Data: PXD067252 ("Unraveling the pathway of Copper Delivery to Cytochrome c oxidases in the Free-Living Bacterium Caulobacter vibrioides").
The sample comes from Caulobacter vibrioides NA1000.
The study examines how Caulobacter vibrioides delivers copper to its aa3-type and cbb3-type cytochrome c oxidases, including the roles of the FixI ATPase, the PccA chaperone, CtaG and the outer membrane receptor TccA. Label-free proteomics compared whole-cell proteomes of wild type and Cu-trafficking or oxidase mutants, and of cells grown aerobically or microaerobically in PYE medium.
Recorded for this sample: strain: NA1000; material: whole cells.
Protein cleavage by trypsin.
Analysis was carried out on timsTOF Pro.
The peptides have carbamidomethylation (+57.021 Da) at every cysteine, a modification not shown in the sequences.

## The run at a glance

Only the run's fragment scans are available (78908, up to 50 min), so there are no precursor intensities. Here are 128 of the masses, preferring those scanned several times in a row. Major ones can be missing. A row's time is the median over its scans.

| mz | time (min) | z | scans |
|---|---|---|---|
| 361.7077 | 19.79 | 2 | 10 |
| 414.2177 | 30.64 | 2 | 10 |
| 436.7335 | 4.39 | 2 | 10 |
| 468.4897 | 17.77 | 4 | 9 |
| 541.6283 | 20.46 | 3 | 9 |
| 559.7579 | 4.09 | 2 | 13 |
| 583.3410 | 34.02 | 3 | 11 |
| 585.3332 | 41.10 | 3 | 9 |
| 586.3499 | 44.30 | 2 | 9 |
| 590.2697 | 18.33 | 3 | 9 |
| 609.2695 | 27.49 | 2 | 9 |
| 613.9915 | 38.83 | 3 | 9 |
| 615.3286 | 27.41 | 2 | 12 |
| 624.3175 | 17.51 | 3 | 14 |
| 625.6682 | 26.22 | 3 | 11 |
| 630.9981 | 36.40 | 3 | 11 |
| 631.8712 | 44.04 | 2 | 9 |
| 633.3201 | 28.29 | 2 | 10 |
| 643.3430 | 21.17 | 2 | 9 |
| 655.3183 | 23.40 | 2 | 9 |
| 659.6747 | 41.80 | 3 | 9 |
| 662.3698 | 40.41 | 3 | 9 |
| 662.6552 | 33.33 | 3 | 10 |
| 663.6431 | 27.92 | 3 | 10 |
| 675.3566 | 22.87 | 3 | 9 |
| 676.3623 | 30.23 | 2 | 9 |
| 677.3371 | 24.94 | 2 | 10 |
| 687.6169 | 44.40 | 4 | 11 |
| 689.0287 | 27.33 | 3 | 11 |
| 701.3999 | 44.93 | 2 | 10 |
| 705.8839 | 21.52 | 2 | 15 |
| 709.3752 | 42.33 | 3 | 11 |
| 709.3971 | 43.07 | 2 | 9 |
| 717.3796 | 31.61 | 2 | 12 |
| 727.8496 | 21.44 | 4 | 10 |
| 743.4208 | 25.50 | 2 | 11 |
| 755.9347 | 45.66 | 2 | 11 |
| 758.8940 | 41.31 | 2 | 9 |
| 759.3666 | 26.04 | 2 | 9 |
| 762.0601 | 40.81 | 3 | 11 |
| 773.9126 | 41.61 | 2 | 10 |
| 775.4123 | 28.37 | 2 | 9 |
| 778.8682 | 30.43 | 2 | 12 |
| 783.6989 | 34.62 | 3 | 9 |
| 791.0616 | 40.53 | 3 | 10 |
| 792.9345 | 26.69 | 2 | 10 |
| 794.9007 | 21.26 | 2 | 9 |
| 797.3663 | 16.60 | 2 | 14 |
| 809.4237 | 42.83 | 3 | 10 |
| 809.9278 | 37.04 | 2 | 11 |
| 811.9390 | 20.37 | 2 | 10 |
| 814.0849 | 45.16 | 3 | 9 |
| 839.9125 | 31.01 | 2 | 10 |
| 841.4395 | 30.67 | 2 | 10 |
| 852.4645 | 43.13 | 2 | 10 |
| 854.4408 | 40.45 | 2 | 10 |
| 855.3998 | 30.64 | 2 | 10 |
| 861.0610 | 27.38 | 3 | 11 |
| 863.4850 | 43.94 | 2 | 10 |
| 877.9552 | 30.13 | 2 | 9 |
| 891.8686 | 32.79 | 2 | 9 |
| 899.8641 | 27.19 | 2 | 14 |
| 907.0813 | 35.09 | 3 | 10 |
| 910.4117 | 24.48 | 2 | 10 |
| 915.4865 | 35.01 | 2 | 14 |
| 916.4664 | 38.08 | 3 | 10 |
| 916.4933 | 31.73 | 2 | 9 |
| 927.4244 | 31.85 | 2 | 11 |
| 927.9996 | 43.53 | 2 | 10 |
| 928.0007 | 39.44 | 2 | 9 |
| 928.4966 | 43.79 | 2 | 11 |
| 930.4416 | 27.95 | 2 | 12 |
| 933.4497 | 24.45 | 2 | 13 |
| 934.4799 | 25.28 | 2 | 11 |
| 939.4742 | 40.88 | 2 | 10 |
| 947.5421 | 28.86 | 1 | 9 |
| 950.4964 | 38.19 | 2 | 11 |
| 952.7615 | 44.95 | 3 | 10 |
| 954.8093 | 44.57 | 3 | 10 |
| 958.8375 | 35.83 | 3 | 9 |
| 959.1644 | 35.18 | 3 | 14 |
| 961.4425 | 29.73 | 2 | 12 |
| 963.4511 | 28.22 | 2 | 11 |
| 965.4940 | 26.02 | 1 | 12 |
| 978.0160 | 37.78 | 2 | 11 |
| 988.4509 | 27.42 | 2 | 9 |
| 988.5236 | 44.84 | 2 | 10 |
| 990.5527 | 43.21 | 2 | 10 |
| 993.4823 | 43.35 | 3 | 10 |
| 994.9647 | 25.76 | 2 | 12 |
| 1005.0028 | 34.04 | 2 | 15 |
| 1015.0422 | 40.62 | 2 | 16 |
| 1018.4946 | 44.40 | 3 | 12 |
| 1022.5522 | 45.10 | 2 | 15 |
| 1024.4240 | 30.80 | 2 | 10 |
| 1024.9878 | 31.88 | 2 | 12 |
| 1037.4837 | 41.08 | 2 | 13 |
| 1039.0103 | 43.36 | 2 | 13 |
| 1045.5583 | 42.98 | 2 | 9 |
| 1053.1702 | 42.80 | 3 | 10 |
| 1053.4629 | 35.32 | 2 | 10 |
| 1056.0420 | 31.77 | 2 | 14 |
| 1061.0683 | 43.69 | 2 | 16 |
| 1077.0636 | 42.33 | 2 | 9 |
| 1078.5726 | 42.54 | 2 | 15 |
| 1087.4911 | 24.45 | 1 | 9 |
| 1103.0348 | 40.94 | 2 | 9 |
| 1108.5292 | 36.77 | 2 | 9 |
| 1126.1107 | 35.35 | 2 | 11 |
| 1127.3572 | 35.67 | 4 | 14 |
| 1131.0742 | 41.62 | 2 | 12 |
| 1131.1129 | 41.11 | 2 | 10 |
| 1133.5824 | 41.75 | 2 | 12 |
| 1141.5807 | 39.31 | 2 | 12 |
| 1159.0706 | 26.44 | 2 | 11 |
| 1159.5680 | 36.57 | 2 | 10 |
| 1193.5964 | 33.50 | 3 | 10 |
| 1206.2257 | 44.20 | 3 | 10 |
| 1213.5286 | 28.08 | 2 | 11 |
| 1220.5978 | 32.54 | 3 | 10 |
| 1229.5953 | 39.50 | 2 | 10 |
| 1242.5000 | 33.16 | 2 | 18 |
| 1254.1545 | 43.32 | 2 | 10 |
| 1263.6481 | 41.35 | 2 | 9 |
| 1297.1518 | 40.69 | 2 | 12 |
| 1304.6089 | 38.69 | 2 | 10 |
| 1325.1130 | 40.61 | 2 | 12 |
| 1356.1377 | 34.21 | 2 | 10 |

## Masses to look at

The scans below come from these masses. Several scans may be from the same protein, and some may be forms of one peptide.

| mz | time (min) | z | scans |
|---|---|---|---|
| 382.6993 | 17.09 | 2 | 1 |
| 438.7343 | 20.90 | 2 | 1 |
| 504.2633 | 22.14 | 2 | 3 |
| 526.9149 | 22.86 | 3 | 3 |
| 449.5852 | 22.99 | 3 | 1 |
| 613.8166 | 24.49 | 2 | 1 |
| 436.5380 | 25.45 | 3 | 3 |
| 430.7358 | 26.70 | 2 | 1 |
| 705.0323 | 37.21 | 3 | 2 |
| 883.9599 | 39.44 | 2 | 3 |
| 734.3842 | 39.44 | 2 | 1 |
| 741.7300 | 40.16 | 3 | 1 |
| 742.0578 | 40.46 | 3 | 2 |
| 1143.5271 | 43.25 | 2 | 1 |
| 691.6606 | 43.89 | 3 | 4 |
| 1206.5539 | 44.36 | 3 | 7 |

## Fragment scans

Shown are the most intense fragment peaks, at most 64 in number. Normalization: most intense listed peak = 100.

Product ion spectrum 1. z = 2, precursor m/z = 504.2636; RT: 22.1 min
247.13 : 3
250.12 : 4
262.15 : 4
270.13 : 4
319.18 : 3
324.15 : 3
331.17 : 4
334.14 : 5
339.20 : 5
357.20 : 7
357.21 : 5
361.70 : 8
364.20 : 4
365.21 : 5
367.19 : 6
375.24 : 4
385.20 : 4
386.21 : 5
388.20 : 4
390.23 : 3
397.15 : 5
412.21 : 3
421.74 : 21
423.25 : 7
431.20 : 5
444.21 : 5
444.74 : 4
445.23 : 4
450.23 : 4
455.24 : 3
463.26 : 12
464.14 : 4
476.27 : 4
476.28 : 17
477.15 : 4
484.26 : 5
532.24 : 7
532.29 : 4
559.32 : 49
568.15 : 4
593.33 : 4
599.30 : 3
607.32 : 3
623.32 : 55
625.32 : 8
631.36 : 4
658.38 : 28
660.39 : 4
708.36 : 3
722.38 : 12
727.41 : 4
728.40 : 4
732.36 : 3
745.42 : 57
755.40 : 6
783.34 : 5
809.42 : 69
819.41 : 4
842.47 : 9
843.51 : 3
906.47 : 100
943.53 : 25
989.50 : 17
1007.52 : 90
Candidates, best first:
#1 TPSVM(ox)TLSR (99%)
Labelled peaks: 262.15 = y2 | 334.14 = int. SVM(ox) | 357.21 = a4 | 361.70 = y6++ | 367.19 = b4-H2O | 375.24 = y3 | 385.20 = b4 | 431.20 = int. PSVM(ox) | 444.74 = y8-H2O++ | 445.23 = y8-NH3++ | 476.28 = y4 | 532.24 = b5 | 559.32 = y5-CH4SO | 623.32 = y5 | 658.38 = y6-CH4SO | 722.38 = y6 | 745.42 = y7-CH4SO | 809.42 = y7 | 842.47 = y8-CH4SO | 906.47 = y8 | 1007.52 = p

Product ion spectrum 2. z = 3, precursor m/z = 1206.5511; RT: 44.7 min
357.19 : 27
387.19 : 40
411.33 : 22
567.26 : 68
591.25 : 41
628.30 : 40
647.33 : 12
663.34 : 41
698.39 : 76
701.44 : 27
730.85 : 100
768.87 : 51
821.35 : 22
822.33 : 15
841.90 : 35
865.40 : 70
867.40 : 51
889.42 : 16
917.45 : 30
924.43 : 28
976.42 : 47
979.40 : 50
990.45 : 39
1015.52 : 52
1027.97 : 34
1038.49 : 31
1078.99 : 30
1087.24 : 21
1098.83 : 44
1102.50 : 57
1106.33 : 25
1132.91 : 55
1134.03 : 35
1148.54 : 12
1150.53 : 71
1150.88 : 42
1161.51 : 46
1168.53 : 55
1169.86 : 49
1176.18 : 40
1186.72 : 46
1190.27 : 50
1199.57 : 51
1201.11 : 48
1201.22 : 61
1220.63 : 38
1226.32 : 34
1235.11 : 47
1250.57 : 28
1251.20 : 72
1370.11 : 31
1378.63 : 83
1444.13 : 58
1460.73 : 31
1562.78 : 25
Candidates, best first: none found

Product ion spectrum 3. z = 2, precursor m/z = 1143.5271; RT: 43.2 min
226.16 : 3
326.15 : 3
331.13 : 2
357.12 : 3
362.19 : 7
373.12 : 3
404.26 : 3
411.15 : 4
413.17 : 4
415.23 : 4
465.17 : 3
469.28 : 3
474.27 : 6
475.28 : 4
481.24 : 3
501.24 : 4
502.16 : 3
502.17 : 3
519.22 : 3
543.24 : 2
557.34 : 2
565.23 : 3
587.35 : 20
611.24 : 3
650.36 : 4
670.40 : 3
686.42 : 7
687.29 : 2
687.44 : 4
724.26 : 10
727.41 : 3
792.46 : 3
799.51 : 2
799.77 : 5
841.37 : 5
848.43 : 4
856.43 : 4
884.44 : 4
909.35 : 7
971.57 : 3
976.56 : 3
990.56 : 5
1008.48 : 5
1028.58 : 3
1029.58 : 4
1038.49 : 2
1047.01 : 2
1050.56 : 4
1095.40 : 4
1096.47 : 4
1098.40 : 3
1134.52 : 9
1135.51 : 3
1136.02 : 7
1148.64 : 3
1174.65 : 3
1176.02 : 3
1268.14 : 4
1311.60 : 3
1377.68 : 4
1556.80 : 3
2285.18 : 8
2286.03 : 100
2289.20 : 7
Candidates, best first: unknown

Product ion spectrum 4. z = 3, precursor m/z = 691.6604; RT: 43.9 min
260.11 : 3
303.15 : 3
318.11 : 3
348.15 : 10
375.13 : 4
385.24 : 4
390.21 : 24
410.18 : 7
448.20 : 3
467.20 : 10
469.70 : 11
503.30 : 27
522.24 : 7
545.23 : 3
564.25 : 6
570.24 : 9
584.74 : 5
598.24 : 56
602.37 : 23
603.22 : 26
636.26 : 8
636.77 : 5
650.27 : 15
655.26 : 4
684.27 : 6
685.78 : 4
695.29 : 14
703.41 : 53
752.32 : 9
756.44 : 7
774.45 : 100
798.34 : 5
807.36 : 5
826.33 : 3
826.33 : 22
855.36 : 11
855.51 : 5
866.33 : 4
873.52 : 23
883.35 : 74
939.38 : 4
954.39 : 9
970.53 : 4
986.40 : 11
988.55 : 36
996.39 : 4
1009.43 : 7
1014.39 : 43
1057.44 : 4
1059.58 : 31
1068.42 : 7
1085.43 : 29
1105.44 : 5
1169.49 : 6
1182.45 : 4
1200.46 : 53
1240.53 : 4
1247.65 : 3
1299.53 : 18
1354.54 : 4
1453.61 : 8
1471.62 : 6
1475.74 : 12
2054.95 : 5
Candidates, best first:
#1 SGHQGMPMGMADVATVLWGK (99%)
Labelled peaks: 318.11 = int. MAD | 348.15 = b7++ | 375.13 = int. GMAD | 385.24 = int. ATVL | 390.21 = y3 | 410.18 = b4 | 467.20 = b5 | 503.30 = y4 | 570.24 = a6 | 598.24 = b6 | 602.37 = y5 | 603.22 = int. PMGMAD | 650.27 = b13++ | 685.78 = b14++ | 695.29 = b7 | 703.41 = y6 | 756.44 = y7-H2O | 774.45 = y7 | 798.34 = a8 | 826.33 = b8 | 855.36 = a9 | 855.51 = y8-H2O | 866.33 = b9-NH3 | 873.52 = y8 | 883.35 = b9 | 970.53 = y9-H2O | 986.40 = a10 | 988.55 = y9 | 996.39 = b10-H2O | 1014.39 = b10 | 1057.44 = a11 | 1059.58 = y10 | 1085.43 = b11 | 1182.45 = b12-H2O | 1200.46 = b12 | 1247.65 = y12 | 1299.53 = b13 | 1453.61 = b15-H2O | 1471.62 = b15 | 1475.74 = y14

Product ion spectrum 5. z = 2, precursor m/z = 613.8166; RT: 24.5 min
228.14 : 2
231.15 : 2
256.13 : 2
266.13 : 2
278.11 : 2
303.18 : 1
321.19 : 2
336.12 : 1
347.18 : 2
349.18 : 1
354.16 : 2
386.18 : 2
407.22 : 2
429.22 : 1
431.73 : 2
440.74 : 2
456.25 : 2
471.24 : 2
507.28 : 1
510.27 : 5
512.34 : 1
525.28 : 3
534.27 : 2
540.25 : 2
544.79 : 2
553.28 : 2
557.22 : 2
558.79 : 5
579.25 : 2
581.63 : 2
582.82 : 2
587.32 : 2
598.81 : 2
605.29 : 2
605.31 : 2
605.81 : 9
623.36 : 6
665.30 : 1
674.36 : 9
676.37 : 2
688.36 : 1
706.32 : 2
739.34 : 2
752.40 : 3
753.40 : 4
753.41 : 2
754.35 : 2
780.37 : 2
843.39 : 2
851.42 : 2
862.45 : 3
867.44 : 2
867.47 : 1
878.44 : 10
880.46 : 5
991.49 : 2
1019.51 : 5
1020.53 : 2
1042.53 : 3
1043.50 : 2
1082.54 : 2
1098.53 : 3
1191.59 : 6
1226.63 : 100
Candidates, best first:
#1 KGYGFSNLGQR (90%)
Labelled peaks: 303.18 = y2 | 321.19 = a3 | 456.25 = y4-NH3 | 553.28 = b5 | 587.32 = y5 | 605.31 = p-NH3++ | 674.36 = y6 | 754.35 = b7 | 867.44 = b8 | 878.44 = y8 | 1098.53 = y10 | 1226.63 = p

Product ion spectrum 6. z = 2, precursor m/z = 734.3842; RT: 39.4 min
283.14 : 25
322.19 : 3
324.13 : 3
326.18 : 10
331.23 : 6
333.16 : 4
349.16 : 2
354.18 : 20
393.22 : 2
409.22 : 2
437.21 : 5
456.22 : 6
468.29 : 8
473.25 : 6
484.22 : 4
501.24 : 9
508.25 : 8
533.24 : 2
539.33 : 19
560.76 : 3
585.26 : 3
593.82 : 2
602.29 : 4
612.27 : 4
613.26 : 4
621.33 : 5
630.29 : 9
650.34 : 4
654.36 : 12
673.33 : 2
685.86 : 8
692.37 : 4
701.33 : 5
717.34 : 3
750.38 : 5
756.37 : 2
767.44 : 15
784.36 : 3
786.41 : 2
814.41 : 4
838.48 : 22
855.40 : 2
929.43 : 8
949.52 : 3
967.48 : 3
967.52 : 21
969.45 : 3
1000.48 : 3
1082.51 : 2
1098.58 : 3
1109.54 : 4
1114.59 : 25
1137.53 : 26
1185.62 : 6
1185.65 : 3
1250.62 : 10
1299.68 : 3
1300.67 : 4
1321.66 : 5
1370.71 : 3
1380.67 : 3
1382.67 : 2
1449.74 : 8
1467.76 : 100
Candidates, best first:
#1 PANAFEALDAHIAK (99%)
Labelled peaks: 283.14 = b3 | 322.19 = int. AHI | 324.13 = int. DAH | 326.18 = a4 | 331.23 = y3 | 333.16 = int. NAF | 354.18 = b4 | 393.22 = int. AHIA | 468.29 = y4 | 473.25 = a5 | 484.22 = b5-NH3 | 501.24 = b5 | 539.33 = y5 | 560.76 = b11-NH3++ | 602.29 = a6 | 612.27 = b6-H2O | 613.26 = b6-NH3 | 630.29 = b6 | 650.34 = y12++ | 654.36 = y6 | 673.33 = a7 | 685.86 = y13++ | 701.33 = b7 | 767.44 = y7 | 786.41 = a8 | 814.41 = b8 | 838.48 = y8 | 929.43 = b9 | 949.52 = y9-H2O | 967.52 = y9 | 1000.48 = b10 | 1109.54 = a11 | 1114.59 = y10 | 1137.53 = b11 | 1185.62 = y11 | 1250.62 = b12 | 1299.68 = y12 | 1321.66 = b13 | 1370.71 = y13 | 1467.76 = p

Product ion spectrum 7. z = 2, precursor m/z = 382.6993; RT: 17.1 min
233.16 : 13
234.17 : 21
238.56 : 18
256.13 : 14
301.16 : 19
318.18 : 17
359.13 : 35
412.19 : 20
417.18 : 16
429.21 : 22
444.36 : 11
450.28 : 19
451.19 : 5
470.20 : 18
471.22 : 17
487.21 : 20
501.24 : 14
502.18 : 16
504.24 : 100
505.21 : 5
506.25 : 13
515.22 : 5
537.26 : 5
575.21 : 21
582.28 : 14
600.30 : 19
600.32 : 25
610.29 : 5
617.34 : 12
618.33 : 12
Candidates, best first:
#1 FIGENGK (95%)
Labelled peaks: 233.16 = a2 | 318.18 = b3 | 429.21 = b4-H2O | 487.21 = y5-NH3 | 504.24 = y5 | 600.30 = y6-NH3 | 617.34 = y6

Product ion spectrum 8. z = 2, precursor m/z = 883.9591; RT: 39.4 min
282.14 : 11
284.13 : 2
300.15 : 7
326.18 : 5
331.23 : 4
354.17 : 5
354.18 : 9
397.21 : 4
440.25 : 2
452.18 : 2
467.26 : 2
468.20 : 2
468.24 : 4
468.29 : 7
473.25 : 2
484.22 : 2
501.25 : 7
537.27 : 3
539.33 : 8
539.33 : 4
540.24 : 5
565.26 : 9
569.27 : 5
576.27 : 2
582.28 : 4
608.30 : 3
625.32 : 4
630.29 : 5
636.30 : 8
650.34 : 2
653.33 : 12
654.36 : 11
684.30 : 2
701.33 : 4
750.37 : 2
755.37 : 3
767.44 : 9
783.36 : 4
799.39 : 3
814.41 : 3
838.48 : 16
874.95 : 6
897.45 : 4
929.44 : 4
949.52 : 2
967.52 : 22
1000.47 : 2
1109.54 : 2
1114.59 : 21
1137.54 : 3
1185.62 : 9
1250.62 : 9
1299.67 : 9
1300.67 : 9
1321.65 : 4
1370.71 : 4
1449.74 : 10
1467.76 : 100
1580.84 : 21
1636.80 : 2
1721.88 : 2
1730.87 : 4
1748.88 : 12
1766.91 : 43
Against scan 6, the neutral mass is about 299.15 Da heavier. Recurring here: scan 6's y7, y8, y9, y10, y11, y12, y12++ and y13. Shifted by that mass: that scan's b3 to 582.28 (b6 here), b4 to 653.33 (b7 here), b6 to 929.44 (b9 here), b7 to 1000.47 (b10 here).
Candidates, best first:
#1 GELPANAFEALDAHIAK (99%)
Labelled peaks: 300.15 = b3 | 331.23 = y3 | 354.18 = int. PANA | 397.21 = b4 | 440.25 = a5 | 468.24 = b5 | 468.29 = y4 | 501.25 = int. PANAF | 539.33 = y5 | 565.26 = b6-NH3 | 582.28 = b6 | 630.29 = int. PANAFE | 636.30 = b7-NH3 | 650.34 = y12++ | 653.33 = b7 | 654.36 = y6 | 767.44 = y7 | 783.36 = b8-NH3 | 838.48 = y8 | 874.95 = p-H2O++ | 929.44 = b9 | 949.52 = y9-H2O | 967.52 = y9 | 1000.47 = b10 | 1114.59 = y10 | 1185.62 = y11 | 1299.67 = y12 | 1300.67 = y12 iso1 | 1370.71 = y13 | 1449.74 = y14-H2O | 1467.76 = y14 | 1580.84 = y15 | 1766.91 = p

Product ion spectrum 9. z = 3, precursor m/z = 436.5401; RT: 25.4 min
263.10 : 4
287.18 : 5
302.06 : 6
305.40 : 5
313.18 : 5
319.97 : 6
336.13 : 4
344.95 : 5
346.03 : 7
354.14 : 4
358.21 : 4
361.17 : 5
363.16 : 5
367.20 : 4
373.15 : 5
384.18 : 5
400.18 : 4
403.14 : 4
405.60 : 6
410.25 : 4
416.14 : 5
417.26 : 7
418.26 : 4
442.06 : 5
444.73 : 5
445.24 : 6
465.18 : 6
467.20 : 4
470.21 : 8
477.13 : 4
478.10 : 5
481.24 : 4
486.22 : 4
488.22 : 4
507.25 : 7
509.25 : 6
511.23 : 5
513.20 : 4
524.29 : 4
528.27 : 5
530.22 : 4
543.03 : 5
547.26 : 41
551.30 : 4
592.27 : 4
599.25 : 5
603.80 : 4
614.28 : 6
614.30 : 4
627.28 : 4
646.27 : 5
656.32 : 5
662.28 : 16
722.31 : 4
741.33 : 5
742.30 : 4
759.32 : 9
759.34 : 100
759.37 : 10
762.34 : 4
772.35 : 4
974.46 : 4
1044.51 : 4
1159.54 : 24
Candidates, best first:
#1 FDASKPDWADR (99%)
Labelled peaks: 263.10 = b2 | 373.15 = int. DWA | 547.26 = y4 | 662.28 = y5 | 741.33 = y6-H2O | 742.30 = y6-NH3 | 759.34 = y6 | 974.46 = y8

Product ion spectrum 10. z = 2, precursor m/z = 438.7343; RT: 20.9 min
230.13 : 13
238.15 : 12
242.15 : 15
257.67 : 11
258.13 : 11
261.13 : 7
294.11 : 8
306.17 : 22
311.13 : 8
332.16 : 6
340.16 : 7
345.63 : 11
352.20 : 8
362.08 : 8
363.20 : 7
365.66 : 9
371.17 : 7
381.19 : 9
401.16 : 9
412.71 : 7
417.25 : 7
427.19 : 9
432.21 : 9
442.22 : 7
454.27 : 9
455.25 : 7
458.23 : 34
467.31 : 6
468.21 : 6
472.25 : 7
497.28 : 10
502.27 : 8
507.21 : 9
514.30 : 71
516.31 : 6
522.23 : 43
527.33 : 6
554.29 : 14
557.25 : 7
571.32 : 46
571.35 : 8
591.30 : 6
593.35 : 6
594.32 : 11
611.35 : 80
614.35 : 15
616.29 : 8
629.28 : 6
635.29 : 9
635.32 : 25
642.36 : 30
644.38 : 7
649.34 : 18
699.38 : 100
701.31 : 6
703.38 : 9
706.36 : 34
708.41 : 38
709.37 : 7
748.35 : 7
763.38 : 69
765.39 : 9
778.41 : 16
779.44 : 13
Candidates, best first:
#1 LGALM(ox)EAR (98%)
Labelled peaks: 242.15 = b3 | 502.27 = b5 | 522.23 = y4 | 571.32 = y5-CH4SO | 635.32 = y5 | 642.36 = y6-CH4SO | 699.38 = y7-CH4SO | 706.36 = y6 | 763.38 = y7

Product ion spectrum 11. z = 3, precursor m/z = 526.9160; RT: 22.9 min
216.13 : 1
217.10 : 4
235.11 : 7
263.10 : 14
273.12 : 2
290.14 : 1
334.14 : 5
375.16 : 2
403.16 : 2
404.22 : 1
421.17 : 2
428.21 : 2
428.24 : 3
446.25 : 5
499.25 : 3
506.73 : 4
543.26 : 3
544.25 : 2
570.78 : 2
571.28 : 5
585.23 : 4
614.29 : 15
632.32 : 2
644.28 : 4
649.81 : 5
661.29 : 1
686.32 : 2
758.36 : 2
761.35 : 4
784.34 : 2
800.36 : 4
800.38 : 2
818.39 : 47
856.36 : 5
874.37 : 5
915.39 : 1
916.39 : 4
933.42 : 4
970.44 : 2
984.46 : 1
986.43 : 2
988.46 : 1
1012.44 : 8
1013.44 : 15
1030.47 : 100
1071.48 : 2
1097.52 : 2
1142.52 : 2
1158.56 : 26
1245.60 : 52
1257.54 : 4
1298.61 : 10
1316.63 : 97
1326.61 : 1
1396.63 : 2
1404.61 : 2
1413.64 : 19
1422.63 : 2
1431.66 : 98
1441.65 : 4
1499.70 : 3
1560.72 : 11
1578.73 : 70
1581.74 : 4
Against scan 9, this peptide measures about 271.13 Da heavier. Recurring here: scan 9's b2. Shifted by that mass: scan 9's y4 to 818.39 (y6 here), y5 to 933.42 (y7 here), y6 to 1030.47 (y8 here), y8 to 1245.60 (y10 here).
Candidates, best first:
#1 FDASKPDWADRDR (99%)
Labelled peaks: 216.13 = int. SK | 235.11 = a2 | 263.10 = b2 | 273.12 = y2-NH3 | 290.14 = y2 | 334.14 = b3 | 403.16 = b4-H2O | 421.17 = b4 | 428.21 = int. SKPD | 428.24 = y3-H2O | 446.25 = y3 | 543.26 = y4-H2O | 544.25 = y4-NH3 | 570.78 = y9-H2O++ | 585.23 = int. PDWAD | 649.81 = y11-H2O++ | 761.35 = b7 | 800.38 = y6-H2O | 818.39 = y6 | 916.39 = y7-NH3 | 933.42 = y7 | 1013.44 = y8-NH3 | 1030.47 = y8 | 1158.56 = y9 | 1245.60 = y10 | 1298.61 = y11-H2O | 1316.63 = y11 | 1404.61 = b12 | 1413.64 = y12-H2O | 1431.66 = y12 | 1578.73 = p

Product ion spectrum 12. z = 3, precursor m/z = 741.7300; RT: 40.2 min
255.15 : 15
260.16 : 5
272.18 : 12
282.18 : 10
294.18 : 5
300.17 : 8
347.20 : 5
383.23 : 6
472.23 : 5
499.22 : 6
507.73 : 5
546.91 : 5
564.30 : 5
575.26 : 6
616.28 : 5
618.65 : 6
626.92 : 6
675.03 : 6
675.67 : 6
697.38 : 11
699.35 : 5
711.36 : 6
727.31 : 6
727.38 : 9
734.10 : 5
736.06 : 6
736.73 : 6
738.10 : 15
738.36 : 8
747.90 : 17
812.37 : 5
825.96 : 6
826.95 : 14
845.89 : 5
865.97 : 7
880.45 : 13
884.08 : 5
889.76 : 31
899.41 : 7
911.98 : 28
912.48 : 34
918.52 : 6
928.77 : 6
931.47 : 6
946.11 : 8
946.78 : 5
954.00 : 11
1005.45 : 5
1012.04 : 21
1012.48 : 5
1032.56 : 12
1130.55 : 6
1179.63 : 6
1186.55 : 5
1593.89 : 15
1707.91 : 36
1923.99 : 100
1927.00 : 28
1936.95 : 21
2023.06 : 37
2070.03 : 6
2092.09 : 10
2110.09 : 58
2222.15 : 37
Candidates, best first:
#1 LSVTDGGVTTLFNGTGRPGVFK (99%)
Labelled peaks: 282.18 = b3-H2O | 294.18 = y2 | 383.23 = b4-H2O | 675.03 = y20+++ | 697.38 = y13++ | 711.36 = b8-H2O | 736.06 = p-NH3+++ | 747.90 = y14++ | 825.96 = y16++ | 911.98 = y18++ | 912.48 = y18++ iso1 | 918.52 = y9 | 931.47 = b10 | 954.00 = y19-NH3++ | 1012.04 = y20++ | 1032.56 = y10 | 1179.63 = y11 | 1593.89 = y15 | 1707.91 = y17 | 1923.99 = y19 | 2023.06 = y20 | 2092.09 = y21-H2O | 2110.09 = y21

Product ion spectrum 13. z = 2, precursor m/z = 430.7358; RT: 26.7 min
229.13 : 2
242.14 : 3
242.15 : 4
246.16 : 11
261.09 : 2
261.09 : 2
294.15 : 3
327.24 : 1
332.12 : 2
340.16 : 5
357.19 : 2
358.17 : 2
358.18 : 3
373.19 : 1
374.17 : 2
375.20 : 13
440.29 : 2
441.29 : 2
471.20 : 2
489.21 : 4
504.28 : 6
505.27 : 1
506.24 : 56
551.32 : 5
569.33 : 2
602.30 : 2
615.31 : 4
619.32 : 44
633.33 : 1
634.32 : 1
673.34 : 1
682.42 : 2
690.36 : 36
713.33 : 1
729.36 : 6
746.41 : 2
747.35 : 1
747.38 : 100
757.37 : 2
Compared with scan 10, the neutral mass is about 16.00 Da lighter. Shared peaks include scan 10's b3. Shifted by that mass: scan 10's y4 to 506.24, y5 to 619.32, y6 to 690.36, y7 to 747.38.
Candidates, best first:
#1 LGALMEAR (99%)
Labelled peaks: 229.13 = y2-NH3 | 242.15 = b3 | 246.16 = y2 | 332.12 = int. MEA | 357.19 = y3-H2O | 358.17 = y3-NH3 | 373.19 = int. GALM | 374.17 = int. LME | 375.20 = y3 | 489.21 = y4-NH3 | 506.24 = y4 | 602.30 = y5-NH3 | 615.31 = b6 | 619.32 = y5 | 673.34 = y6-NH3 | 690.36 = y6 | 747.38 = y7

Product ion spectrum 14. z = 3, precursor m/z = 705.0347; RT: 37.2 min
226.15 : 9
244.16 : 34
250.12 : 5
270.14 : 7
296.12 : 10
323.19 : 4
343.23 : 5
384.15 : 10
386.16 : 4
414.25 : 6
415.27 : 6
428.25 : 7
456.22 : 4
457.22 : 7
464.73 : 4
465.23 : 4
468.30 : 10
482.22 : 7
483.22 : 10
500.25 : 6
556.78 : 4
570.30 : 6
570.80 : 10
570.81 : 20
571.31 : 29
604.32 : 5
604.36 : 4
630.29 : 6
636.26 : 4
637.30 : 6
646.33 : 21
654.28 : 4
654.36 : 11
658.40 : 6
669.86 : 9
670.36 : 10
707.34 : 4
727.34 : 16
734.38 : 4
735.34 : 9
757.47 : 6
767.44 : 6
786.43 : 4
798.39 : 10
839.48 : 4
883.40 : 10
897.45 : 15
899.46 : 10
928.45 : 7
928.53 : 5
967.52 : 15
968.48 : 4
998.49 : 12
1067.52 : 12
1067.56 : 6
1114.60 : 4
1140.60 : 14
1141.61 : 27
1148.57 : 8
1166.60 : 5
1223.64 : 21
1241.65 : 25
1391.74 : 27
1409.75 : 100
Relative to scan 8, the neutral mass is about 346.18 Da heavier. The peaks in common include that scan's y4, y6, y7, y9 and y10. Shifted by that mass: scan 8's b3 to 646.33 (b6 here), b6 to 928.45 (b9 here).
Candidates, best first:
#1 AM(ox)KGELPANAFEALDAHIAK (90%)
Labelled peaks: 456.22 = b9-NH3++ | 464.73 = b9++ | 468.30 = y4 | 500.25 = b10++ | 646.33 = b6 | 654.36 = y6 | 734.38 = y14++ | 767.44 = y7 | 883.40 = b17-NH3++ | 928.45 = b9 | 967.52 = y9 | 1114.60 = y10

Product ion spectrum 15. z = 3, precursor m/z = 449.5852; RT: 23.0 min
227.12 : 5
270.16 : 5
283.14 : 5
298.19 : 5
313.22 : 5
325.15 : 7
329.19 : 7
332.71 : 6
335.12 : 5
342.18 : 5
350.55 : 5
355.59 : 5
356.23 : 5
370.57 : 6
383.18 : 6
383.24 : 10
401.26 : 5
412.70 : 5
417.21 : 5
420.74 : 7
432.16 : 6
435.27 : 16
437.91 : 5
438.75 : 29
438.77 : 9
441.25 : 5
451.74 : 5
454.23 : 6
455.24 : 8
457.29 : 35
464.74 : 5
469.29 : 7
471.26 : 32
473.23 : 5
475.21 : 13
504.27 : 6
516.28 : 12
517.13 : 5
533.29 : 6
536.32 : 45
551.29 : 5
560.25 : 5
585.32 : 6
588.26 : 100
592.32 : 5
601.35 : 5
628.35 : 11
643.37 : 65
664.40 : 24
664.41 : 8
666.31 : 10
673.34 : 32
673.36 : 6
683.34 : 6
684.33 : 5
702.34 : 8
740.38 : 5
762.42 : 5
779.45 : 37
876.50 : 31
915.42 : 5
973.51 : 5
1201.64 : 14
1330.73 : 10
Candidates, best first:
#1 KQVDPDKTLFR (99%)
Labelled peaks: 332.71 = y5++ | 356.23 = b3 | 435.27 = y3 | 438.75 = y7++ | 454.23 = b4-NH3 | 471.26 = b4 | 504.27 = b9-H2O++ | 536.32 = y4 | 551.29 = b5-NH3 | 664.41 = y5 | 666.31 = b6-NH3 | 683.34 = b6 | 762.42 = y6-NH3 | 779.45 = y6 | 876.50 = y7 | 973.51 = y8-H2O | 1201.64 = y10-NH3

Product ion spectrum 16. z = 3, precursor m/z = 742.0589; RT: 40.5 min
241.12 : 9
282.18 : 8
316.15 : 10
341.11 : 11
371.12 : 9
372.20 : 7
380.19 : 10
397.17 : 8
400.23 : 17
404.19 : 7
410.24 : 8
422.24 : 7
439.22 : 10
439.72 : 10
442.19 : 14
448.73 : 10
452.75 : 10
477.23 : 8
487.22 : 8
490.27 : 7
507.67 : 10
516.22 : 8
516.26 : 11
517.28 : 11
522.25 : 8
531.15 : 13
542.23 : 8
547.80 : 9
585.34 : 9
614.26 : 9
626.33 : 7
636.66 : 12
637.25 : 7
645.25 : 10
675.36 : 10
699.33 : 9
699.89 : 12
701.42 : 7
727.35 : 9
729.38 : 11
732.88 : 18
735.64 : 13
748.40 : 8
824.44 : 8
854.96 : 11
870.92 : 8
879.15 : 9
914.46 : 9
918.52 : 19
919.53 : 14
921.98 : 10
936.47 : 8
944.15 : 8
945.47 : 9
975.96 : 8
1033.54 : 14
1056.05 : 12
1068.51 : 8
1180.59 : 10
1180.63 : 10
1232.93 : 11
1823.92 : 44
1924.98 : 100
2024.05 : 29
Relative to scan 12, the neutral mass is about 0.99 Da heavier. The peaks in common include that scan's y9. Shifted by that mass, divided by the ion's charge: scan 12's y10 to 1033.54, y11 to 1180.59, y14++ to 748.40, y19 to 1924.98, y20 to 2024.05.
Candidates, best first:
#1 LSVTDGGVTTLFN(deam)GTGRPGVFK (90%)
Labelled peaks: 282.18 = b3-H2O | 316.15 = int. VTD | 422.24 = y8-H2O++ | 516.26 = b5 | 517.28 = y10++ | 729.38 = b8 | 748.40 = y14++ | 854.96 = y17++ | 918.52 = y9 | 1033.54 = y10 | 1056.05 = y21++ | 1180.59 = y11 | 1823.92 = y18 | 1924.98 = y19 | 2024.05 = y20

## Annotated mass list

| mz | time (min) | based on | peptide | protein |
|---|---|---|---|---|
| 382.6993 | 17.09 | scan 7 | FIGENGK | Transketolase (A0A0H3CFS6) |
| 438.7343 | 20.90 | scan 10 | LGALM(ox)EAR | Transketolase (A0A0H3CFS6) |
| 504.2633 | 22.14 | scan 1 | TPSVM(ox)TLSR | Transketolase (A0A0H3CFS6) |
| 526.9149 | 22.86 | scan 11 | FDASKPDWADRDR | Transketolase (A0A0H3CFS6) |
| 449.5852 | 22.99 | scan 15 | KQVDPDKTLFR | Penicillin-binding protein (A0A0H3CA22) |
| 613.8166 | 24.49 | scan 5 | KGYGFSNLGQR | Penicillin-binding protein (A0A0H3CA22) |
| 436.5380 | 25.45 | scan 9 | FDASKPDWADR | Transketolase (A0A0H3CFS6) |
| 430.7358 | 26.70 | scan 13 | LGALMEAR | Transketolase (A0A0H3CFS6) |
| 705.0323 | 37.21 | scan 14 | AM(ox)KGELPANAFEALDAHIAK | Transketolase (A0A0H3CFS6) |
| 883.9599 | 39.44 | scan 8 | GELPANAFEALDAHIAK | Transketolase (A0A0H3CFS6) |
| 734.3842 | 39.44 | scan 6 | PANAFEALDAHIAK | Transketolase (A0A0H3CFS6) |
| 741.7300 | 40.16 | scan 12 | LSVTDGGVTTLFNGTGRPGVFK | Penicillin-binding protein (A0A0H3CA22) |
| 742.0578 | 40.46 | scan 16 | LSVTDGGVTTLFN(deam)GTGRPGVFK | Penicillin-binding protein (A0A0H3CA22) |
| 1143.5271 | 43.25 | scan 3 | not assigned | - |
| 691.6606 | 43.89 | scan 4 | SGHQGMPMGMADVATVLWGK | Transketolase (A0A0H3CFS6) |
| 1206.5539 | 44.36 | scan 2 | not assigned | - |

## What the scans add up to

- Scans 1, 4, 6, 7, 8, 9, 10, 11, 13 and 14: 9 peptides of Transketolase (CCNA_03735, A0A0H3CFS6). These scans cover residues 25-44, 48-60, 321-340, 441-448, 506-514 and 614-620 of its 653 residues.
- Scans 5, 12, 15 and 16: 3 peptides of Penicillin-binding protein (CCNA_02190, A0A0H3CA22). These scans cover residues 133-154 and 509-530 of its 712 residues.